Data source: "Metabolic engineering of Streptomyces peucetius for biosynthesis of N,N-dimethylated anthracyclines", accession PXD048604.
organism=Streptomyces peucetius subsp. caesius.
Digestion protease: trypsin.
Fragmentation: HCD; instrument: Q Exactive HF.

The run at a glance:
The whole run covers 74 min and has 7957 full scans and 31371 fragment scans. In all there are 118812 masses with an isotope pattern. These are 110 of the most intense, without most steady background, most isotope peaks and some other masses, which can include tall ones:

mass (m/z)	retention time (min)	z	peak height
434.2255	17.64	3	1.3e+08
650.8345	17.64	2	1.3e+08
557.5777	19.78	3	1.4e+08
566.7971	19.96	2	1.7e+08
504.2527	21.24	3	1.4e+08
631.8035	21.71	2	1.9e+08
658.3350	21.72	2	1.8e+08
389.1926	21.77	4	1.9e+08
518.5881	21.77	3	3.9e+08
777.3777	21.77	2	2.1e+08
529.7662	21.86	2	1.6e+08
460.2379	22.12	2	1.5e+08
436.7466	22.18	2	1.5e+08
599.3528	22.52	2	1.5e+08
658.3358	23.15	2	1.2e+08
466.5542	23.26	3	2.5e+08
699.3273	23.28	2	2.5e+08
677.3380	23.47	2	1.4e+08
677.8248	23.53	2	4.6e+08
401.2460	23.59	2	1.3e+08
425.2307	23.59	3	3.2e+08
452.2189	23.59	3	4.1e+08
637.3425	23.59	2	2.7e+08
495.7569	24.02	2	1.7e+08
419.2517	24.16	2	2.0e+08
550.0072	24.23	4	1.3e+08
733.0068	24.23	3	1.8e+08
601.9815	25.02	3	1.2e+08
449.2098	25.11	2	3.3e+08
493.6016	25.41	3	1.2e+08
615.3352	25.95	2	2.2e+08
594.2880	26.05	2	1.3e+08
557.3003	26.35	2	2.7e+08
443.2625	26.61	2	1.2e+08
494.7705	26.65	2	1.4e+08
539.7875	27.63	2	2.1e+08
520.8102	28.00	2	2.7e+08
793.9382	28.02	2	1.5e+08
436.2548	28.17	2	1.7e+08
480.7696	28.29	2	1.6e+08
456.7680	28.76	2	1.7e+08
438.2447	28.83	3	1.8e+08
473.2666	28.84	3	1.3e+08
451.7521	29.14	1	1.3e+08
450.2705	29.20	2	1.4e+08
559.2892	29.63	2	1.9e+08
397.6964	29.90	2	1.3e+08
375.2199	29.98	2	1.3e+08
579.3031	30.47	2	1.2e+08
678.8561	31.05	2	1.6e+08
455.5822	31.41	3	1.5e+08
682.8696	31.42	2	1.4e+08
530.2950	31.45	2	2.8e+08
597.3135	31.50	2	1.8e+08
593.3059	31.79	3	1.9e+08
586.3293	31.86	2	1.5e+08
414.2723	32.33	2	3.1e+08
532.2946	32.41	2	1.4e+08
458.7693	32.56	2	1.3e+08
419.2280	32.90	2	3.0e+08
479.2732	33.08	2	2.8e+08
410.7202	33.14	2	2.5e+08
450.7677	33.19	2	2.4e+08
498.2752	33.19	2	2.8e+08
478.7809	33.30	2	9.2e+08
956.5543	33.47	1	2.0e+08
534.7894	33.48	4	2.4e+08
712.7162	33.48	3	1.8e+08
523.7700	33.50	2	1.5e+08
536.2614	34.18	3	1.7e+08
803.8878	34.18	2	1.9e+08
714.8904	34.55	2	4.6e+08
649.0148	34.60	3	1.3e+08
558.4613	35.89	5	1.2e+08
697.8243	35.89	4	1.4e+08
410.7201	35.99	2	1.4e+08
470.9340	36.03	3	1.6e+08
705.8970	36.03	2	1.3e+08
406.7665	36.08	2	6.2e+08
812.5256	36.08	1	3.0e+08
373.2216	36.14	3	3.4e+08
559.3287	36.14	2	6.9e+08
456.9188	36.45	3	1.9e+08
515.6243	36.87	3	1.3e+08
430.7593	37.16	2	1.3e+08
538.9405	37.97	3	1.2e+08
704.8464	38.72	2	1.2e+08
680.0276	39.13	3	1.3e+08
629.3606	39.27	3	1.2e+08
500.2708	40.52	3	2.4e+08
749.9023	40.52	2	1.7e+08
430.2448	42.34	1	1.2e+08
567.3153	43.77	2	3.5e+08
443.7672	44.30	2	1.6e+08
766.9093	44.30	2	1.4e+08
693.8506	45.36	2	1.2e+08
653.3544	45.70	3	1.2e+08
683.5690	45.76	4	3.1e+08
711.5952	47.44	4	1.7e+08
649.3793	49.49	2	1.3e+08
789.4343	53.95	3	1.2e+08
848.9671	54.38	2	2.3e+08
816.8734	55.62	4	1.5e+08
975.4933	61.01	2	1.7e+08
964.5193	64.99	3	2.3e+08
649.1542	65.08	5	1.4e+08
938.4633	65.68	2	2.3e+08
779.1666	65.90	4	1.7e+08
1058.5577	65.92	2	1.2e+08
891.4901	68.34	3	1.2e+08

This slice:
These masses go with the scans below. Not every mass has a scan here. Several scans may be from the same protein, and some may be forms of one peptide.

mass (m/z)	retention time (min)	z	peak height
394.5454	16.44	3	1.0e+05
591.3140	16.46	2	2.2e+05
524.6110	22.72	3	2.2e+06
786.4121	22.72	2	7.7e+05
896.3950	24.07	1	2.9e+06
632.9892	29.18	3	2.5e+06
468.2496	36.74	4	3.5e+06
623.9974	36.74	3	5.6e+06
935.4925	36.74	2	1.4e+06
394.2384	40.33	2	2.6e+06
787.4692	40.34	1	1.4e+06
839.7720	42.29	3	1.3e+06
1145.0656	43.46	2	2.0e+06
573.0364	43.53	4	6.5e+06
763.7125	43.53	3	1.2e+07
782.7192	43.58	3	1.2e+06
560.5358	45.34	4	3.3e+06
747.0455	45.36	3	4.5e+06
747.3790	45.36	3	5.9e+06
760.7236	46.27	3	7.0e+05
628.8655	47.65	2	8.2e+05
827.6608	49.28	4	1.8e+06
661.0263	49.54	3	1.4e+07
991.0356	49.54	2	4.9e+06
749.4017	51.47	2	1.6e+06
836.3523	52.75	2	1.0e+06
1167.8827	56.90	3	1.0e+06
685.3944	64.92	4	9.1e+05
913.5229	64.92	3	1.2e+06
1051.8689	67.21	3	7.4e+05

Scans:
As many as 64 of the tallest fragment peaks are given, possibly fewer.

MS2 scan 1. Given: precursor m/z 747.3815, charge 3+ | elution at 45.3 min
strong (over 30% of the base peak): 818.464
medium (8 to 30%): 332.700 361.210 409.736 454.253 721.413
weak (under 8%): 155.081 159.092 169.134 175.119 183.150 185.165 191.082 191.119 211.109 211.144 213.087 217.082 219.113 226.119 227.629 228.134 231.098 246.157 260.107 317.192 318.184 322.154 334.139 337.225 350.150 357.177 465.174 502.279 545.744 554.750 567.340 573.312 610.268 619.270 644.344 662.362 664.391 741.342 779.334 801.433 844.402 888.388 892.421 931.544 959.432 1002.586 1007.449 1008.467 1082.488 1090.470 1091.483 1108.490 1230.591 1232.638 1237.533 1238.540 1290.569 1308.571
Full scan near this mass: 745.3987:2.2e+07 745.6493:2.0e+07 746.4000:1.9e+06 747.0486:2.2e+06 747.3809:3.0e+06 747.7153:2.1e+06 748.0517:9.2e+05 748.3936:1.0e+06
Marked peaks:
- y1+, 175.119
- y2+, 246.157
- y3+, 317.192
- y4+, 454.253
- y4++, 227.629
- y5+, 567.340
- y6+, 664.391
- y6++, 332.700
- y7+, 721.413
- y7++, 361.210
- y8+, 818.464
- y8++, 409.736
- y9+, 931.544
- y10+, 1002.586
- b2+, 350.150
- b3+, 465.174
- b6+, 779.334
- b7+, 892.421
- b8+, 1007.449
- b9+, 1108.490
- b9++, 554.750
- b10+, 1237.533
- b10++, 619.270
- b11+, 1308.571
- y4-NH3++, 219.113
- y8-NH3+, 801.433
- b9-H2O+, 1090.470
- b9-NH3+, 1091.483
- b9-H2O++, 545.744
- b10-H2O++, 610.268
- b11-H2O+, 1290.569
- a2+, 322.154
- internal PG, 155.081
- internal IP-CO, 183.150
- internal IP, 211.144
- internal TE-H2O, 213.087
- internal DT, 217.082
- internal TE, 231.098
- internal PGPLH, 502.279
- internal PGPLHA, 573.312
- immonium W, 159.092
- b10+ M+1, 1238.540
Top candidate: YWDKGELDTEAIPGPLHAAR selected as M+1
ID confidence: 0.99

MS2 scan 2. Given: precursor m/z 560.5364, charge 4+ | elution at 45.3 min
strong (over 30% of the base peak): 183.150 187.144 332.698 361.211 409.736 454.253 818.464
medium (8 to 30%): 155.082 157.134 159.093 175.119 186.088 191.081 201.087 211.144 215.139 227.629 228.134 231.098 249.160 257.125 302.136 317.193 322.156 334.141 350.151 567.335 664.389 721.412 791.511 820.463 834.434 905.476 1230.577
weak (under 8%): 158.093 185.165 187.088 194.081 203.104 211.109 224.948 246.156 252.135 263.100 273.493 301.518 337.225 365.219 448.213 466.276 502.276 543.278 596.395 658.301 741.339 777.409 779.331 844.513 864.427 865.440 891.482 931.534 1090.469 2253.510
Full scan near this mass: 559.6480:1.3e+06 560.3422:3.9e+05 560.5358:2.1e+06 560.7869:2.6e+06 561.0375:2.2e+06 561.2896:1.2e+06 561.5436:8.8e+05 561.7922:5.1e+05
Marked peaks:
- y1+, 175.119
- y2+, 246.156
- y3+, 317.193
- y4+, 454.253
- y4++, 227.629
- y5+, 567.335
- y6+, 664.389
- y6++, 332.698
- y7+, 721.412
- y7++, 361.211
- y8+, 818.464
- y8++, 409.736
- y8+++, 273.493
- y9++, 466.276
- b2+, 350.151
- b6+, 779.331
- y1-NH3+, 158.093
- a2+, 322.156
- internal PG, 155.082
- internal IP-CO, 183.150
- internal EA, 201.087
- internal TE-CO, 203.104
- internal IP, 211.144
- internal TE, 231.098
- internal PGP, 252.135
- internal TEA, 302.136
- internal IPGP, 365.219
- internal PGPLH, 502.276
- immonium W, 159.093
Top candidate: YWDKGELDTEAIPGPLHAAR
ID confidence: 0.99

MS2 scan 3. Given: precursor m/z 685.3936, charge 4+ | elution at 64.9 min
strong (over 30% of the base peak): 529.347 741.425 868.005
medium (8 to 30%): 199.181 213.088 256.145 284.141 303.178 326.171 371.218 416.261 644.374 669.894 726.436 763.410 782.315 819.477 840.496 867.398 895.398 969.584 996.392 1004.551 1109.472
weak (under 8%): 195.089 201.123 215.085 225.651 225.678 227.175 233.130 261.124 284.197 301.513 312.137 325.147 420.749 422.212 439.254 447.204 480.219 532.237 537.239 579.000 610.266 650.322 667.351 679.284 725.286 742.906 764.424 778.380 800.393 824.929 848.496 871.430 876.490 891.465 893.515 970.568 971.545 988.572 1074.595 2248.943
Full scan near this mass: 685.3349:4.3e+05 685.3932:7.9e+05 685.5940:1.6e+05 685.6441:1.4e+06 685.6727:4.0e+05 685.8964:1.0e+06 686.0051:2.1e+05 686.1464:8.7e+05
Marked peaks:
- y9+, 969.584
- y12++, 669.894
- y13++, 726.436
- y14++, 819.477
- y15++, 868.005
- y15+++, 579.000
- y17++, 988.572
- y19++, 1074.595
- b2+, 227.175
- b3+, 284.197
- b8+, 763.410
- b9+, 876.490
- b10+, 1004.551
- a2+, 199.181
- a9+, 848.496
- internal PEV, 326.171
Top candidate: LLGLGHGDLQPWLNVRPEVATALLR
ID confidence: 0.90

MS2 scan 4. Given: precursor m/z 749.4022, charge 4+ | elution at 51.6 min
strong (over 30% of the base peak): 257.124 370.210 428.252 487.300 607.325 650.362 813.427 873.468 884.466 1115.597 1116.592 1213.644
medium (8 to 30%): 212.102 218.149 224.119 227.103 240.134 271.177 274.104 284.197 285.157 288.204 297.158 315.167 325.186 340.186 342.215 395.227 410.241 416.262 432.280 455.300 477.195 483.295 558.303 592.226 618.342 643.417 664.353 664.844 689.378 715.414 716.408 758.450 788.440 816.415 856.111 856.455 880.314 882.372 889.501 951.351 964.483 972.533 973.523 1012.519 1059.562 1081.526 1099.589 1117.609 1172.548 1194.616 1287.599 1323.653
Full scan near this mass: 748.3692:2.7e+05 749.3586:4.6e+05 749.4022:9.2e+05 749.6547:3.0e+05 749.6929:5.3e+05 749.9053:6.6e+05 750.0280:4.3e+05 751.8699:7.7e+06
Marked peaks:
- y2+, 218.149
- y4+, 432.280
- y6+, 618.342
- y7+, 689.378
- y8+, 788.440
- y9+, 889.501
- y11+, 1115.597
- y11++, 558.303
- y24+++, 856.111
- b3+, 315.167
- b4+, 428.252
- b3-H2O+, 297.158
- b4-H2O+, 410.241
- b25-NH3++, 1323.653
- y11+ M+1, 1116.592
Top candidate: DAKLPELFTEHGAVIEKPETVAADTIAK selected as M+1
ID confidence: 0.90

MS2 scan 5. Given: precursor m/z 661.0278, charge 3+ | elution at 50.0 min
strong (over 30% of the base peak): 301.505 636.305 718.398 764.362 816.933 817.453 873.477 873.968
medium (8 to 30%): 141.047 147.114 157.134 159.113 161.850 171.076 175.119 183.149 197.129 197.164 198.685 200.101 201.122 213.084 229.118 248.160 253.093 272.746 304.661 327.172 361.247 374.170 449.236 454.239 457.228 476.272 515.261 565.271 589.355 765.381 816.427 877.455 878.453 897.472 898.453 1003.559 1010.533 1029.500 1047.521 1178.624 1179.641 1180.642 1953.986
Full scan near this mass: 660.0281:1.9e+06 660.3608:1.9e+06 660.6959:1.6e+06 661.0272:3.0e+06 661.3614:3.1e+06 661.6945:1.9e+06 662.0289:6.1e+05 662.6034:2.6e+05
Marked peaks:
- y1+, 147.114
- y2+, 248.160
- y3+, 361.247
- y4+, 476.272
- y5+, 589.355
- y6+, 718.398
- y7+, 817.453
- y9+, 1003.559
- b5+, 565.271
- b6+, 636.305
- b7+, 764.362
- b8+, 877.455
- b7-NH3++, 374.170
- b10-H2O+, 1047.521
- a2+, 157.134
- internal VEID, 457.228
- b8+ M+1, 878.453
Top candidate: ALHDQAQLTSVVEIDITK
ID confidence: 0.99

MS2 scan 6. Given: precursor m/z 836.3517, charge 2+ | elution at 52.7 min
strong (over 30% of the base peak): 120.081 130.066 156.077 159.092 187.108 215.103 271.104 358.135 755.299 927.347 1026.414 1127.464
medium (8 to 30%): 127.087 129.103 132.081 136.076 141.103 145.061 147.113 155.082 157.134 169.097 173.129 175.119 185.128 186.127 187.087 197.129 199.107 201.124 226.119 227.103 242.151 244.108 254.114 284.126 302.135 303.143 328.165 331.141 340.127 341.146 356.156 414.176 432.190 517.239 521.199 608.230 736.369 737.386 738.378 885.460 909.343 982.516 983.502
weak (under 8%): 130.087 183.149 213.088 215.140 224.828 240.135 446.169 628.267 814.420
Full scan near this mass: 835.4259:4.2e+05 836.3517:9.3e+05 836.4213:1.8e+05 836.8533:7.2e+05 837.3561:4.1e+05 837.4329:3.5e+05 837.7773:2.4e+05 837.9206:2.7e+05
Marked peaks:
- y1+, 156.077
- y2+, 271.104
- y3+, 358.135
- y4+, 521.199
- y5+, 608.230
- y6+, 755.299
- y8+, 927.347
- y9+, 1026.414
- y10+, 1127.464
- b2+, 215.103
- b3+, 302.135
- y3-H2O+, 340.127
- y8-H2O+, 909.343
- b3-H2O+, 284.126
- b4-H2O+, 341.146
- b6-H2O+, 628.267
- a2+, 187.108
- internal SG, 145.061
- internal TV-CO, 173.129
- internal TV, 201.124
- internal GW, 244.108
- internal SGW, 331.141
- internal SGWT, 432.190
- immonium F, 120.081
- immonium Y, 136.076
- immonium W, 159.092
Top candidate: DVSGWTVGDFSYSDH
ID confidence: 0.99

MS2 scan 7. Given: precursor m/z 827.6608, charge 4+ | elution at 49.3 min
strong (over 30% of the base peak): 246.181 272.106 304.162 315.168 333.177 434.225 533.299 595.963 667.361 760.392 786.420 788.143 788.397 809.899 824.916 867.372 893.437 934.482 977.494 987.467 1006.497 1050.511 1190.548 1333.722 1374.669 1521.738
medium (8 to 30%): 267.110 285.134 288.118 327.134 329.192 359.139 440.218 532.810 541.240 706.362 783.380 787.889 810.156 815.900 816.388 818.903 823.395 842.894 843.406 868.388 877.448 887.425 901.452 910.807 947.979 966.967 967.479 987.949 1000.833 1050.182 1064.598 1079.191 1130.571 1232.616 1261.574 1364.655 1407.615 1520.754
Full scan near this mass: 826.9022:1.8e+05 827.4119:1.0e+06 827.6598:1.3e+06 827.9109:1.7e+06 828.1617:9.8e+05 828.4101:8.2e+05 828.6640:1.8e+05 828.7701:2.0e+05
Marked peaks:
- y3+, 333.177
- y4+, 434.225
- y5+, 533.299
- y9+, 1064.598
- y9++, 532.810
- y12+, 1333.722
- y12++, 667.361
- y14++, 760.392
- y15++, 824.916
- y16++, 893.437
- y16+++, 595.963
- y17++, 966.967
- y19+++, 706.362
- y25+++, 910.807
- y26+++, 934.482
- y27+++, 977.494
- y28+++, 1006.497
- y29+++, 1050.182
- y29++++, 787.889
- y30+++, 1079.191
- b12+, 1190.548
- b13+, 1261.574
- b14+, 1374.669
- b15+, 1521.738
- b19++, 987.467
- y3-H2O+, 315.168
- y15-H2O++, 815.900
- y15-NH3++, 816.388
- y19-NH3++, 1050.511
- b3-H2O+, 272.106
- b4-H2O+, 359.139
- internal HE, 267.110
- internal FH, 285.134
- internal SEA, 288.118
- y29++++ M+1, 788.143
- y29++++ M+2, 788.397
Top candidate: ASMSEATLARGDALFHEGEPGDRLYVVTEGK selected as M+1
ID confidence: 0.99

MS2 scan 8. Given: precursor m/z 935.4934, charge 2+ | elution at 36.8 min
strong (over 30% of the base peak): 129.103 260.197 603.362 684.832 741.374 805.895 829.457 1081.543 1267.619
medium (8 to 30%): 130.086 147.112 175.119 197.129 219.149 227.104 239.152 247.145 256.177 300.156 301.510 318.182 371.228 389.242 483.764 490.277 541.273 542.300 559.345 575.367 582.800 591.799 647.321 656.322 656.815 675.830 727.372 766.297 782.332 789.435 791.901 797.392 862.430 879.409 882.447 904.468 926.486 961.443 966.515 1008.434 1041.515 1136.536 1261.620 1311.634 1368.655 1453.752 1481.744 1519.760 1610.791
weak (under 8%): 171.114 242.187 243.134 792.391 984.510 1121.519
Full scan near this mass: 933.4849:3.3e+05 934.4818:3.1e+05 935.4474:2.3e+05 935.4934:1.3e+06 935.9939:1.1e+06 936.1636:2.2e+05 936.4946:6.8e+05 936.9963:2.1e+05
Marked peaks:
- y1+, 147.112
- y2+, 260.197
- y3+, 389.242
- y5+, 559.345
- y7+, 789.435
- y8+, 904.468
- y9+, 1041.515
- y11+, 1267.619
- b2+, 256.177
- b4+, 490.277
- b5+, 603.362
- b7+, 829.457
- b8+, 966.515
- b8++, 483.764
- b9+, 1081.543
- b9++, 541.273
- b10++, 591.799
- b11+, 1311.634
- b11++, 656.322
- b12+, 1368.655
- b12++, 684.832
- b13+, 1481.744
- b13++, 741.374
- b14+, 1610.791
- b14++, 805.895
- b15++, 862.430
- y1-H2O+, 129.103
- y1-NH3+, 130.086
- y2-H2O+, 242.187
- y3-H2O+, 371.228
- b2-NH3+, 239.152
- b10-H2O++, 582.800
- b11-H2O++, 647.321
- b12-H2O++, 675.830
- a5+, 575.367
- a13+, 1453.752
- prec-H2O++, 926.486
- internal GL, 171.114
- internal PE, 227.104
- internal LE, 243.134
- internal EGL, 300.156
Top candidate: VRAYLPEHDTEGLEIK
ID confidence: 0.99

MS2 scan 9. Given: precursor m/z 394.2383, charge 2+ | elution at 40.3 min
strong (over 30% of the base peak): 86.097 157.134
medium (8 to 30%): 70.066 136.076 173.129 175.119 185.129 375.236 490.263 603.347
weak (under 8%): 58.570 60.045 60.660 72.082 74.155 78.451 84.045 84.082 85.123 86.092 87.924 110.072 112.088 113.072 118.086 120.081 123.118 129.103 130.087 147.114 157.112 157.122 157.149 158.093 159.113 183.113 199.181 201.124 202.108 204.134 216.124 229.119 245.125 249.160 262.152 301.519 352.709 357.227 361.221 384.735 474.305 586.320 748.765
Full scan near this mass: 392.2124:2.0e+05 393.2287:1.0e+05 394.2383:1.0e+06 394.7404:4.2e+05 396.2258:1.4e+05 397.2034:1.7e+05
Marked peaks:
- y1+, 175.119
- y2+, 262.152
- y3+, 375.236
- y4+, 490.263
- y5+, 603.347
- b2+, 185.129
- y1-NH3+, 158.093
- y2-NH3+, 245.125
- y3-H2O+, 357.227
- y5-NH3+, 586.320
- a2+, 157.134
- internal LS-CO, 173.129
- internal LS-H2O, 183.113
- internal LS, 201.124
- internal LD, 229.119
- immonium S, 60.045
- immonium L/I, 86.097
- immonium R-NH3, 112.088
Top candidate: ALLDLSR
ID confidence: 0.98

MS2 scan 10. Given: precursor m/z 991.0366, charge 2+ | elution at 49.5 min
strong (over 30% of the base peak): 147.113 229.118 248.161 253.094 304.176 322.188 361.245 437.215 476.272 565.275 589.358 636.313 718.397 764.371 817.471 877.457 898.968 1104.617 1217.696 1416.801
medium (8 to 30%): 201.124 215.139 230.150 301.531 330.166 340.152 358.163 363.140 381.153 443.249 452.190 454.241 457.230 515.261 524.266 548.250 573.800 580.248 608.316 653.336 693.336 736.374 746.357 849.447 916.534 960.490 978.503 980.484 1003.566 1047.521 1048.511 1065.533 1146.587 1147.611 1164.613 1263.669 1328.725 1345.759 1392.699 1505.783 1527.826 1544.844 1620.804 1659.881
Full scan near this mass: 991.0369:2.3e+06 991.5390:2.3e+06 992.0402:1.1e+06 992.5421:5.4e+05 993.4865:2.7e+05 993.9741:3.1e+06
Same neutral mass as scan 5, at another charge. Recurring here: scan 5's y1+, y2+, y3+, y4+, y5+, y6+, y7+ and y9+.
Marked peaks:
- y1+, 147.113
- y2+, 248.161
- y3+, 361.245
- y4+, 476.272
- y5+, 589.358
- y6+, 718.397
- y7+, 817.471
- y8+, 916.534
- y9+, 1003.566
- y10+, 1104.617
- y11+, 1217.696
- y12+, 1345.759
- y13+, 1416.801
- y14+, 1544.844
- y15+, 1659.881
- y16++, 898.968
- b3+, 322.188
- b4+, 437.215
- b5+, 565.275
- b6+, 636.313
- b7+, 764.371
- b8+, 877.457
- b9+, 978.503
- b10+, 1065.533
- b11+, 1164.613
- b12+, 1263.669
- b13+, 1392.699
- b14+, 1505.783
- b15+, 1620.804
- y2-H2O+, 230.150
- y12-NH3+, 1328.725
- y14-NH3+, 1527.826
- b3-H2O+, 304.176
- b5-NH3+, 548.250
- b7-H2O+, 746.357
- b9-H2O+, 960.490
- b10-H2O+, 1047.521
- b10-NH3+, 1048.511
- b10-H2O++, 524.266
- b11-H2O+, 1146.587
- b11-H2O++, 573.800
- a6+, 608.316
- a7+, 736.374
- internal VE-CO, 201.124
- internal LT, 215.139
- internal VE, 229.118
- internal HD, 253.094
- internal DIT, 330.166
- internal EID-H2O, 340.152
- internal EID, 358.163
- internal HDQ, 381.153
- internal IDIT, 443.249
- internal HDQA, 452.190
- internal VEID, 457.230
Top candidate: ALHDQAQLTSVVEIDITK
ID confidence: 0.99

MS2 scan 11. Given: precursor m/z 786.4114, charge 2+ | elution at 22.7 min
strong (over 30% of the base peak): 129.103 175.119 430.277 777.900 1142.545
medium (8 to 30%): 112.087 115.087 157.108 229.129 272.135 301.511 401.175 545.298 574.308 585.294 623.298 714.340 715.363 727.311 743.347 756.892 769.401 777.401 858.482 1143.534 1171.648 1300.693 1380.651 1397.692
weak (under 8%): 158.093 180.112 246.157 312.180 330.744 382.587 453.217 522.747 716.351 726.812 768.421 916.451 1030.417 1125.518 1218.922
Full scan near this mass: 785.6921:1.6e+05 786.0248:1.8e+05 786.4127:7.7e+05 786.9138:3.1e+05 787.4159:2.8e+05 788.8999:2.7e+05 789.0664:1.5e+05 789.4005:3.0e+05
Marked peaks:
- y1+, 175.119
- y2+, 246.157
- y4+, 430.277
- y5+, 545.298
- y8+, 858.482
- y11+, 1171.648
- y12+, 1300.693
- b2+, 272.135
- b3+, 401.175
- b5+, 585.294
- b6+, 714.340
- b10+, 1142.545
- b13+, 1397.692
- y1-H2O+, 157.108
- y1-NH3+, 158.093
- y2-NH3+, 229.129
- b10-NH3+, 1125.518
- b13-NH3+, 1380.651
- prec-H2O++, 777.401
- prec-NH3++, 777.900
- immonium R-NH3, 112.087
Top candidate: RDEAIEQGKDAIAR
ID confidence: 0.99

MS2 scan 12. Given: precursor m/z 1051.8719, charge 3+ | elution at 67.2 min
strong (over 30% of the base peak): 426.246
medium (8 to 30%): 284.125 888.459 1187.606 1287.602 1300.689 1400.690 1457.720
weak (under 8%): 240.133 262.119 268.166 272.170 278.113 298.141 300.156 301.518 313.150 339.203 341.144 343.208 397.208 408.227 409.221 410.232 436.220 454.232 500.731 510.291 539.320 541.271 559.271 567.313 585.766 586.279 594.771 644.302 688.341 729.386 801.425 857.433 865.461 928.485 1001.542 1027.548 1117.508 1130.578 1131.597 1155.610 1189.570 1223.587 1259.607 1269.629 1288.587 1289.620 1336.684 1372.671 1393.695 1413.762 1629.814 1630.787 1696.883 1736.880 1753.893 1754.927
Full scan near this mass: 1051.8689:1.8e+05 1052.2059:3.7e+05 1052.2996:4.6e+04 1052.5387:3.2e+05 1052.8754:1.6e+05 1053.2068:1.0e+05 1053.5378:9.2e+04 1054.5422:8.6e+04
Marked peaks:
- y2+, 272.170
- y4+, 426.246
- y5+, 541.271
- y6+, 688.341
- y7+, 801.425
- y8+, 888.459
- y9+, 1001.542
- y10+, 1130.578
- y11+, 1187.606
- y12+, 1300.689
- y13+, 1413.762
- y16+, 1696.883
- y17+, 1753.893
- b10+, 1117.508
- b11++, 594.771
- b12+, 1287.602
- b12++, 644.302
- b13+, 1400.690
- b14+, 1457.720
- y4-NH3+, 409.221
- y8-NH3++, 436.220
- y17-NH3+, 1736.880
- b11-H2O++, 585.766
- b13-CH4SO+, 1336.684
- a12+, 1259.607
- internal LGP, 268.166
- internal PGE, 284.125
- internal GEL, 300.156
- internal GPGE, 341.144
- internal PGEL, 397.208
- internal PGELI, 510.291
- internal PGELIG, 567.313
Top candidate: TSPDGRENM(+15.99)LAVLGPGELIGELSLFDPGPR
ID confidence: 0.99

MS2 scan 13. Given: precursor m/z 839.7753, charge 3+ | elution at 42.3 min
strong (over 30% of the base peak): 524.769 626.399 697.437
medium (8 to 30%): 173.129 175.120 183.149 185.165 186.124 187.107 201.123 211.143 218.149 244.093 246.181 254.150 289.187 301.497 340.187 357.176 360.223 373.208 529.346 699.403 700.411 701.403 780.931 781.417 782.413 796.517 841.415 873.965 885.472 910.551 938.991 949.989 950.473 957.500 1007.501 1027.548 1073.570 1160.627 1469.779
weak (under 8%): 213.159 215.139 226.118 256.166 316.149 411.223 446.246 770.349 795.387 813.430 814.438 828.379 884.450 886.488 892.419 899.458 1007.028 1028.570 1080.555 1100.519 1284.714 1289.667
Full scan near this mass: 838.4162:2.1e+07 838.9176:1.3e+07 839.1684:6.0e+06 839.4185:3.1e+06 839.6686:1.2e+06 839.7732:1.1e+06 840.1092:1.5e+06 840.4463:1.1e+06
Marked peaks:
- y2+, 246.181
- y14++, 780.931
- y16++, 873.965
- y18++, 1007.028
- y19++, 1080.555
- b3+, 244.093
- b4+, 357.176
- b7+, 770.349
Top candidate: GDALFHEGEPGDRLYVVTEGKVK selected as M+1
ID confidence: 0.70

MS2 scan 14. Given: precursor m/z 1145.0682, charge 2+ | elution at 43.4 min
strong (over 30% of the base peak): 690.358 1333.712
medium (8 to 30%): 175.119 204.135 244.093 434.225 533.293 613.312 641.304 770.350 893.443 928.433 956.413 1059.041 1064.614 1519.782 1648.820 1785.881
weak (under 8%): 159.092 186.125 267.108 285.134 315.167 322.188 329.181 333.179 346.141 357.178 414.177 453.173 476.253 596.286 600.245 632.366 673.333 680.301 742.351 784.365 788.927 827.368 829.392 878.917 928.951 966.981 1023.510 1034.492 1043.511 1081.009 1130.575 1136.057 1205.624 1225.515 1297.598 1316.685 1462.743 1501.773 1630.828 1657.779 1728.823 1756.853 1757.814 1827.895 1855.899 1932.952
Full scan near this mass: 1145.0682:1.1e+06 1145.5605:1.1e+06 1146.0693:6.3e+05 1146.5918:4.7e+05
Marked peaks:
- y2+, 204.135
- y3+, 333.179
- y4+, 434.225
- y5+, 533.293
- y6+, 632.366
- y9+, 1064.614
- y12+, 1333.712
- y13+, 1462.743
- y14+, 1519.782
- y15+, 1648.820
- y16+, 1785.881
- y16++, 893.443
- y17+, 1932.952
- y17++, 966.981
- y18++, 1023.510
- y19++, 1059.041
- b3+, 244.093
- b4+, 357.178
- b6+, 641.304
- b7+, 770.350
- b8+, 827.368
- b9+, 956.413
- b12+, 1225.515
- b15+, 1657.779
- b15++, 829.392
- b16+, 1756.853
- b16++, 878.917
- b17+, 1855.899
- b19++, 1043.511
- y2-H2O+, 186.125
- y3-H2O+, 315.167
- y12-NH3+, 1316.685
- y14-H2O+, 1501.773
- y15-H2O+, 1630.828
- b19-H2O++, 1034.492
- a4+, 329.181
- a6+, 613.312
- a7+, 742.351
- a17+, 1827.895
- prec-H2O++, 1136.057
- internal HE, 267.108
- internal FH, 285.134
- internal FHE, 414.177
- internal HEGE, 453.173
Top candidate: GDALFHEGEPGDRLYVVTEGK
ID confidence: 0.99

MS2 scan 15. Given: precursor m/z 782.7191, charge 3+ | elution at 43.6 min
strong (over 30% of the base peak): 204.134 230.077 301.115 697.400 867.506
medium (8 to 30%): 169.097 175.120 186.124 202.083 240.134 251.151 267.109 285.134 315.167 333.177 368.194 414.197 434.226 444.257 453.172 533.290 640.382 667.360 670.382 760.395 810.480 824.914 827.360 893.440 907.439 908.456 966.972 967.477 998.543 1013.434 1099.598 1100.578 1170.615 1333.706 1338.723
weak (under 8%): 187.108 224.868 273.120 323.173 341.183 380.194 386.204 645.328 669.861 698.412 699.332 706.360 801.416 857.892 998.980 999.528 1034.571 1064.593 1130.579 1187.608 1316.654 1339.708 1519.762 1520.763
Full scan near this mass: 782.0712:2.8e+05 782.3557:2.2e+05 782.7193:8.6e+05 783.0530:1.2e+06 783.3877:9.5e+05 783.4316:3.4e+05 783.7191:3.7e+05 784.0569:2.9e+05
Compared with scan 14, the neutral mass is about 57.01 Da heavier. Shared peaks include that scan's y3+, y4+, y5+, y9+, y12+, y14+, y16++ and y17++. Shifted by that mass, divided by the ion's charge: that scan's b3+ to 301.115, b4+ to 414.197, b7+ to 827.360, b9+ to 1013.434, b15++ to 857.892.
Marked peaks:
- y2+, 204.134
- y3+, 333.177
- y4+, 434.226
- y5+, 533.290
- y9+, 1064.593
- y12+, 1333.706
- y12++, 667.360
- y14+, 1519.762
- y14++, 760.395
- y15++, 824.914
- y16++, 893.440
- y17++, 966.972
- y19+++, 706.360
- b2+, 230.077
- b3+, 301.115
- b4+, 414.197
- b7+, 827.360
- b9+, 1013.434
- b15++, 857.892
- b16++, 907.439
- y2-H2O+, 186.124
- y2-NH3+, 187.108
- y3-H2O+, 315.167
- b18-NH3++, 998.980
- a2+, 202.083
- a3+, 273.120
- a4+, 386.204
- internal HE, 267.109
- internal FH, 285.134
- internal HEGE, 453.172
- y17++ M+1, 967.477
- y14+ M+1, 1520.763
Top candidate: (+57.02)-GDALFHEGEPGDRLYVVTEGK
ID confidence: 0.70

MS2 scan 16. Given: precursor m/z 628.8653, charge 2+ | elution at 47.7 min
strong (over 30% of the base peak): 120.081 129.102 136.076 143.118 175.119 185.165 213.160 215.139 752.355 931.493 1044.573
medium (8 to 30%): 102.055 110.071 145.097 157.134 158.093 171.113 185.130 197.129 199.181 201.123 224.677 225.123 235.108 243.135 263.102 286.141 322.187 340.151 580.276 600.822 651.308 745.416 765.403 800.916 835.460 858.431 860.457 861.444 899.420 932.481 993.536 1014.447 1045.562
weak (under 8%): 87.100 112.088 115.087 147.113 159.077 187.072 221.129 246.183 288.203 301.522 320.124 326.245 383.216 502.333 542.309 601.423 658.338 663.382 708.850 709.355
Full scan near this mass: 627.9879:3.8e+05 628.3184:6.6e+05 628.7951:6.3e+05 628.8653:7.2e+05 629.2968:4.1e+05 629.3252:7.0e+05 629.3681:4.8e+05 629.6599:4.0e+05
Marked peaks:
- y1+, 175.119
- y2+, 288.203
- y4+, 502.333
- y6+, 745.416
- y7+, 860.457
- y8+, 931.493
- y9+, 1044.573
- b2+, 213.160
- b3+, 326.245
- y1-NH3+, 158.093
- a2+, 185.165
- immonium R-NH3, 112.088
Top candidate: VLLADDQTLLR
ID confidence: 0.99

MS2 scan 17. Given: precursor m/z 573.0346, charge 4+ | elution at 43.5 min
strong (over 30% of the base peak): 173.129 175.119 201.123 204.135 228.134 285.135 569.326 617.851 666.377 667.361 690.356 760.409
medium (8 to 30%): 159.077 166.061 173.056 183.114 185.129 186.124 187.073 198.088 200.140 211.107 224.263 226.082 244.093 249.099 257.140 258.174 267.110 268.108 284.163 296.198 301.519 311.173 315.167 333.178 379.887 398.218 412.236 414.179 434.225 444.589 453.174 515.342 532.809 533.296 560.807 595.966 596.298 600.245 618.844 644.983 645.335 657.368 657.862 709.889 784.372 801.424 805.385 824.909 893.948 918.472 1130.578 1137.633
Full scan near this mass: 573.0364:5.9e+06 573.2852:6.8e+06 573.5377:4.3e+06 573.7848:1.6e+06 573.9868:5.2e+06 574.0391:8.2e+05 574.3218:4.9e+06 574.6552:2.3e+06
Same neutral mass as scan 14, at another charge and at about the same time. Shared peaks include that scan's b3+, y2+, y3+, y4+ and y5+.
Marked peaks:
- y2+, 204.135
- y3+, 333.178
- y4+, 434.225
- y5+, 533.296
- y7++, 398.218
- y9++, 532.809
- y12++, 667.361
- y15++, 824.909
- y16+++, 595.966
- y17+++, 644.983
- b2+, 173.056
- b3+, 244.093
- y2-H2O+, 186.124
- y3-H2O+, 315.167
- b3-H2O+, 226.082
- internal FHE, 414.179
- internal HEGE, 453.174
- y16+++ M+1, 596.298
Top candidate: GDALFHEGEPGDRLYVVTEGK
ID confidence: 0.99

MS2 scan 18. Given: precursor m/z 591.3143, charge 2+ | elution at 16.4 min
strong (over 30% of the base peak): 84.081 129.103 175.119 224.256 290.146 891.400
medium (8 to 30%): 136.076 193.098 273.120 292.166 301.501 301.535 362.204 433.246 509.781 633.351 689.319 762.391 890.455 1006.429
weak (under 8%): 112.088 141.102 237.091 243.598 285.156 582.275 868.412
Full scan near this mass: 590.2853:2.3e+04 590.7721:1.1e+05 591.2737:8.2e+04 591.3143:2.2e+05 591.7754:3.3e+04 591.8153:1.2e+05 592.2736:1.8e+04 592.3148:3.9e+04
Marked peaks:
- y4+, 362.204
- y5+, 433.246
- y7+, 633.351
- y8+, 762.391
- y9+, 890.455
- y10++, 509.781
- b2+, 292.166
- y1-H2O+, 129.103
- immonium K-NH3, 84.081
- immonium Y, 136.076
Top candidate: YKQETVAGASK
ID confidence: 0.98

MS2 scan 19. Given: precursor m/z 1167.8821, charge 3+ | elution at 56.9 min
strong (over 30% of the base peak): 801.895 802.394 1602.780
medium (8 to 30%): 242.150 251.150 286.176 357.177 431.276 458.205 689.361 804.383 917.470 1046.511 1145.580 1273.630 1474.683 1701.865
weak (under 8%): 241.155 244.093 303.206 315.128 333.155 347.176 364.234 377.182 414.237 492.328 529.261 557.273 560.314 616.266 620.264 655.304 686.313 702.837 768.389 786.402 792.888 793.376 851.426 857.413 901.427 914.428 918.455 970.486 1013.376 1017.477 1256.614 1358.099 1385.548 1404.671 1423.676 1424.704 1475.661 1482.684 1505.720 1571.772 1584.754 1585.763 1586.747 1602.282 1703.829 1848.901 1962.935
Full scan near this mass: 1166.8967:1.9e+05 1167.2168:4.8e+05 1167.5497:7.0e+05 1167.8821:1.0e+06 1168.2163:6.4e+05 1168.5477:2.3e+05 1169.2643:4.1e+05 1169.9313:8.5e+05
Marked peaks:
- y4+, 431.276
- y5+, 560.314
- y6+, 689.361
- y7+, 804.383
- y8+, 917.470
- y9+, 1046.511
- y10+, 1145.580
- y11+, 1273.630
- y12+, 1404.671
- y12++, 702.837
- y13+, 1505.720
- y14+, 1602.780
- y14++, 801.895
- y15+, 1701.865
- y15++, 851.426
- y16+, 1848.901
- y17+, 1962.935
- b3+, 286.176
- b4+, 414.237
- b5+, 529.261
- b8+, 786.402
- b9+, 901.427
- y11-NH3+, 1256.614
- y14-H2O+, 1584.754
- y14-NH3+, 1585.763
- y14-H2O++, 792.888
- y14-NH3++, 793.376
- b7-H2O+, 655.304
- b8-H2O+, 768.389
- internal LQ, 242.150
- internal QD, 244.093
- internal EAN, 315.128
- internal ANF, 333.155
- internal LQD, 357.177
- internal PTMQ, 458.205
- internal PTMQV, 557.273
- internal PTMQVE, 686.313
- y14++ M+1, 802.394
Top candidate: TALQDSGIDYDSAEANFVPTMQVELDEEGARK selected as M+2
ID confidence: 0.95

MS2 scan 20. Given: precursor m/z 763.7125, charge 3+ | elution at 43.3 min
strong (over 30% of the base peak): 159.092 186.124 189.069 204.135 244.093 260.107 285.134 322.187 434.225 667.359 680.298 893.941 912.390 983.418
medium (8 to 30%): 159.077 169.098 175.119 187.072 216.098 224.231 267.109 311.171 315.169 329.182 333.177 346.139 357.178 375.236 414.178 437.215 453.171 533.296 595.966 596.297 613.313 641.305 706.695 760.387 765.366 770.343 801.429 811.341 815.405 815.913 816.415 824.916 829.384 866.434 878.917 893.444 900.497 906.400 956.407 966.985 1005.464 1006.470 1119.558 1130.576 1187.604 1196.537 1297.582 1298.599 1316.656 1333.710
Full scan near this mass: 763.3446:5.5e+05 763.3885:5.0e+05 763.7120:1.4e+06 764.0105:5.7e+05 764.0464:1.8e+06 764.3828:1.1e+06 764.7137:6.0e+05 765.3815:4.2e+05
Same neutral mass as scan 14, at another charge and at about the same time. Shared peaks include scan 14's b16++, y2+, y3+, y4+, y5+, y12+, y16++ and y17++.
Marked peaks:
- y2+, 204.135
- y3+, 333.177
- y4+, 434.225
- y5+, 533.296
- y12+, 1333.710
- y12++, 667.359
- y14++, 760.387
- y15++, 824.916
- y16++, 893.444
- y17++, 966.985
- b3+, 244.093
- b4+, 357.178
- b6+, 641.305
- b7+, 770.343
- b9+, 956.407
- b15++, 829.384
- b16++, 878.917
- y2-H2O+, 186.124
- y3-H2O+, 315.169
- y15-H2O++, 815.913
- a3+, 216.098
- a4+, 329.182
- a6+, 613.313
- internal DA-CO, 159.077
- internal DA, 187.072
- internal HE, 267.109
- internal FH, 285.134
- internal FHE, 414.178
- internal HEGE, 453.171
- y15-H2O++ M+1, 816.415
- y16++ M+1, 893.941
Top candidate: GDALFHEGEPGDRLYVVTEGK
ID confidence: 0.99

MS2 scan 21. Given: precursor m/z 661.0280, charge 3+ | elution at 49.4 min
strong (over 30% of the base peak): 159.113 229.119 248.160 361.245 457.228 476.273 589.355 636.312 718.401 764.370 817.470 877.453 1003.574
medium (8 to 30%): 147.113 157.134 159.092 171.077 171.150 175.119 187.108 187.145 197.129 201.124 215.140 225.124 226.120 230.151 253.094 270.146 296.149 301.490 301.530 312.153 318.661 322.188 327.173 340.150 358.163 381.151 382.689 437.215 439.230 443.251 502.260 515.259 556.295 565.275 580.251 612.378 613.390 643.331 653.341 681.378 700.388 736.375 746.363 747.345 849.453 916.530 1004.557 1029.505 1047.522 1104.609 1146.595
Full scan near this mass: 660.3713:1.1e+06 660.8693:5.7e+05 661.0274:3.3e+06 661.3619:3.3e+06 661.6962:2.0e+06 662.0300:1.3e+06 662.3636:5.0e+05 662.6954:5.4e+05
The same precursor as scan 5. The peaks in common include that scan's y1+, y2+, y3+, y4+, y5+, y6+, y7+ and y9+.
Marked peaks:
- y1+, 147.113
- y2+, 248.160
- y3+, 361.245
- y4+, 476.273
- y5+, 589.355
- y6+, 718.401
- y7+, 817.470
- y8+, 916.530
- y9+, 1003.574
- y10+, 1104.609
- b3+, 322.188
- b4+, 437.215
- b5+, 565.275
- b6+, 636.312
- b6++, 318.661
- b7+, 764.370
- b7++, 382.689
- b8+, 877.453
- b8++, 439.230
- y2-H2O+, 230.151
- y6-H2O+, 700.388
- b7-H2O+, 746.363
- b7-NH3+, 747.345
- b10-H2O+, 1047.522
- b11-H2O+, 1146.595
- a2+, 157.134
- a7+, 736.375
- a8+, 849.453
- internal SV-CO, 159.113
- internal SV, 187.108
- internal LT-CO, 187.145
- internal LT-H2O, 197.129
- internal VE-CO, 201.124
- internal LT, 215.140
- internal VE, 229.119
- internal HD, 253.094
- internal EID-H2O, 340.150
- internal EID, 358.163
- internal HDQ, 381.151
- internal IDIT, 443.251
- internal VEID, 457.228
Top candidate: ALHDQAQLTSVVEIDITK
ID confidence: 0.99

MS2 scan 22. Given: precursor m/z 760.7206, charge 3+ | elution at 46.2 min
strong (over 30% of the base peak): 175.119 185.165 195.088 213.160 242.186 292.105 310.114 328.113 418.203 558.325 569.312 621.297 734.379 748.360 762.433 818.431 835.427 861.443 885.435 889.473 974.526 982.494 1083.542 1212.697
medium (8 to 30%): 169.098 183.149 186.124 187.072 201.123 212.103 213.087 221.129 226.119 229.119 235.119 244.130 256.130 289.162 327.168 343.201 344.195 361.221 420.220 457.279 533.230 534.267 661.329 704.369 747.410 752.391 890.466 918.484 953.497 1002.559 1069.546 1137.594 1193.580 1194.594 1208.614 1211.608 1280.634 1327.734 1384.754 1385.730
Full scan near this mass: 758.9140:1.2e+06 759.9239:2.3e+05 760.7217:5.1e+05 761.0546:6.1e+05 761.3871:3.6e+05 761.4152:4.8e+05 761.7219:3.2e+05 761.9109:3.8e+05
Marked peaks:
- y1+, 175.119
- y4+, 420.220
- y5+, 534.267
- y6+, 621.297
- y7+, 734.379
- y8+, 835.427
- y9+, 982.494
- y10+, 1083.542
- y12+, 1211.608
- b10+, 1069.546
- y12-H2O+, 1193.580
- internal NKIT, 457.279
Top candidate: ANKITPDELSGATFTISNTGSR
ID confidence: 0.90

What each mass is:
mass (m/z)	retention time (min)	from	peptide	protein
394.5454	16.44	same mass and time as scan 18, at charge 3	YKQETVAGASK	RelA/SpoT family protein (A0ABY6I529)
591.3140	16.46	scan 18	YKQETVAGASK	RelA/SpoT family protein (A0ABY6I529)
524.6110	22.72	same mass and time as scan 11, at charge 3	RDEAIEQGKDAIAR	RelA/SpoT family protein (A0ABY6I529)
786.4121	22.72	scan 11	RDEAIEQGKDAIAR	RelA/SpoT family protein (A0ABY6I529)
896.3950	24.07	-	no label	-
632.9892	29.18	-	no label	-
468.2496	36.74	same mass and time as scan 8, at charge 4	VRAYLPEHDTEGLEIK	-
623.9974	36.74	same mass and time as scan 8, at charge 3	VRAYLPEHDTEGLEIK	-
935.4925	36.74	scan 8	VRAYLPEHDTEGLEIK	-
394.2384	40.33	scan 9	ALLDLSR	Crp/Fnr family transcriptional regulator (A0ABY6I947)
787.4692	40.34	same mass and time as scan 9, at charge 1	ALLDLSR	Crp/Fnr family transcriptional regulator (A0ABY6I947)
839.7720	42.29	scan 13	GDALFHEGEPGDRLYVVTEGKVK selected as M+1 (uncertain)	Crp/Fnr family transcriptional regulator (A0ABY6I947), if the peptide is right
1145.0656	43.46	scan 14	GDALFHEGEPGDRLYVVTEGK	Crp/Fnr family transcriptional regulator (A0ABY6I947)
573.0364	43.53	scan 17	GDALFHEGEPGDRLYVVTEGK	Crp/Fnr family transcriptional regulator (A0ABY6I947)
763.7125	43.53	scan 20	GDALFHEGEPGDRLYVVTEGK	Crp/Fnr family transcriptional regulator (A0ABY6I947)
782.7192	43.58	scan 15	(+57.02)-GDALFHEGEPGDRLYVVTEGK (uncertain)	Crp/Fnr family transcriptional regulator (A0ABY6I947), if the peptide is right
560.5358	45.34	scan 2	YWDKGELDTEAIPGPLHAAR	-
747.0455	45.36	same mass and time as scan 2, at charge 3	YWDKGELDTEAIPGPLHAAR	-
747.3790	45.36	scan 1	YWDKGELDTEAIPGPLHAAR selected as M+1	-
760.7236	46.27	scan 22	ANKITPDELSGATFTISNTGSR	-
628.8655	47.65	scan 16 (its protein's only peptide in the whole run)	VLLADDQTLLR	Response regulator transcription factor (A0ABY6I3Z4) (rests on one peptide)
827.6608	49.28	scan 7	ASMSEATLARGDALFHEGEPGDRLYVVTEGK selected as M+1	Crp/Fnr family transcriptional regulator (A0ABY6I947)
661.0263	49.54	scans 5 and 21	ALHDQAQLTSVVEIDITK	-
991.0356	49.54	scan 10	ALHDQAQLTSVVEIDITK	-
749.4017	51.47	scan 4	DAKLPELFTEHGAVIEKPETVAADTIAK selected as M+1	-
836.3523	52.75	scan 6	DVSGWTVGDFSYSDH	-
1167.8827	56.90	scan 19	TALQDSGIDYDSAEANFVPTMQVELDEEGARK selected as M+2	-
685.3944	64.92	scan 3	LLGLGHGDLQPWLNVRPEVATALLR	Crp/Fnr family transcriptional regulator (A0ABY6I947)
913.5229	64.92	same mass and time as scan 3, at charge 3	LLGLGHGDLQPWLNVRPEVATALLR	Crp/Fnr family transcriptional regulator (A0ABY6I947)
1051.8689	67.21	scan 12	TSPDGRENM(+15.99)LAVLGPGELIGELSLFDPGPR	Crp/Fnr family transcriptional regulator (A0ABY6I947)

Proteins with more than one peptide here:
- Scans 3, 7, 9, 12, 14, 17 and 20: 5 peptides of Crp/Fnr family transcriptional regulator (OGH68_20050, A0ABY6I947). These scans cover residues 24-54, 60-89, 101-125 and 153-159 of its 224 residues. Scans 13 and 15 may belong here too.
- Scans 11 and 18: 2 peptides of RelA/SpoT family protein (OGH68_06210, A0ABY6I529). These scans cover residues 424-434 and 580-593 of its 827 residues.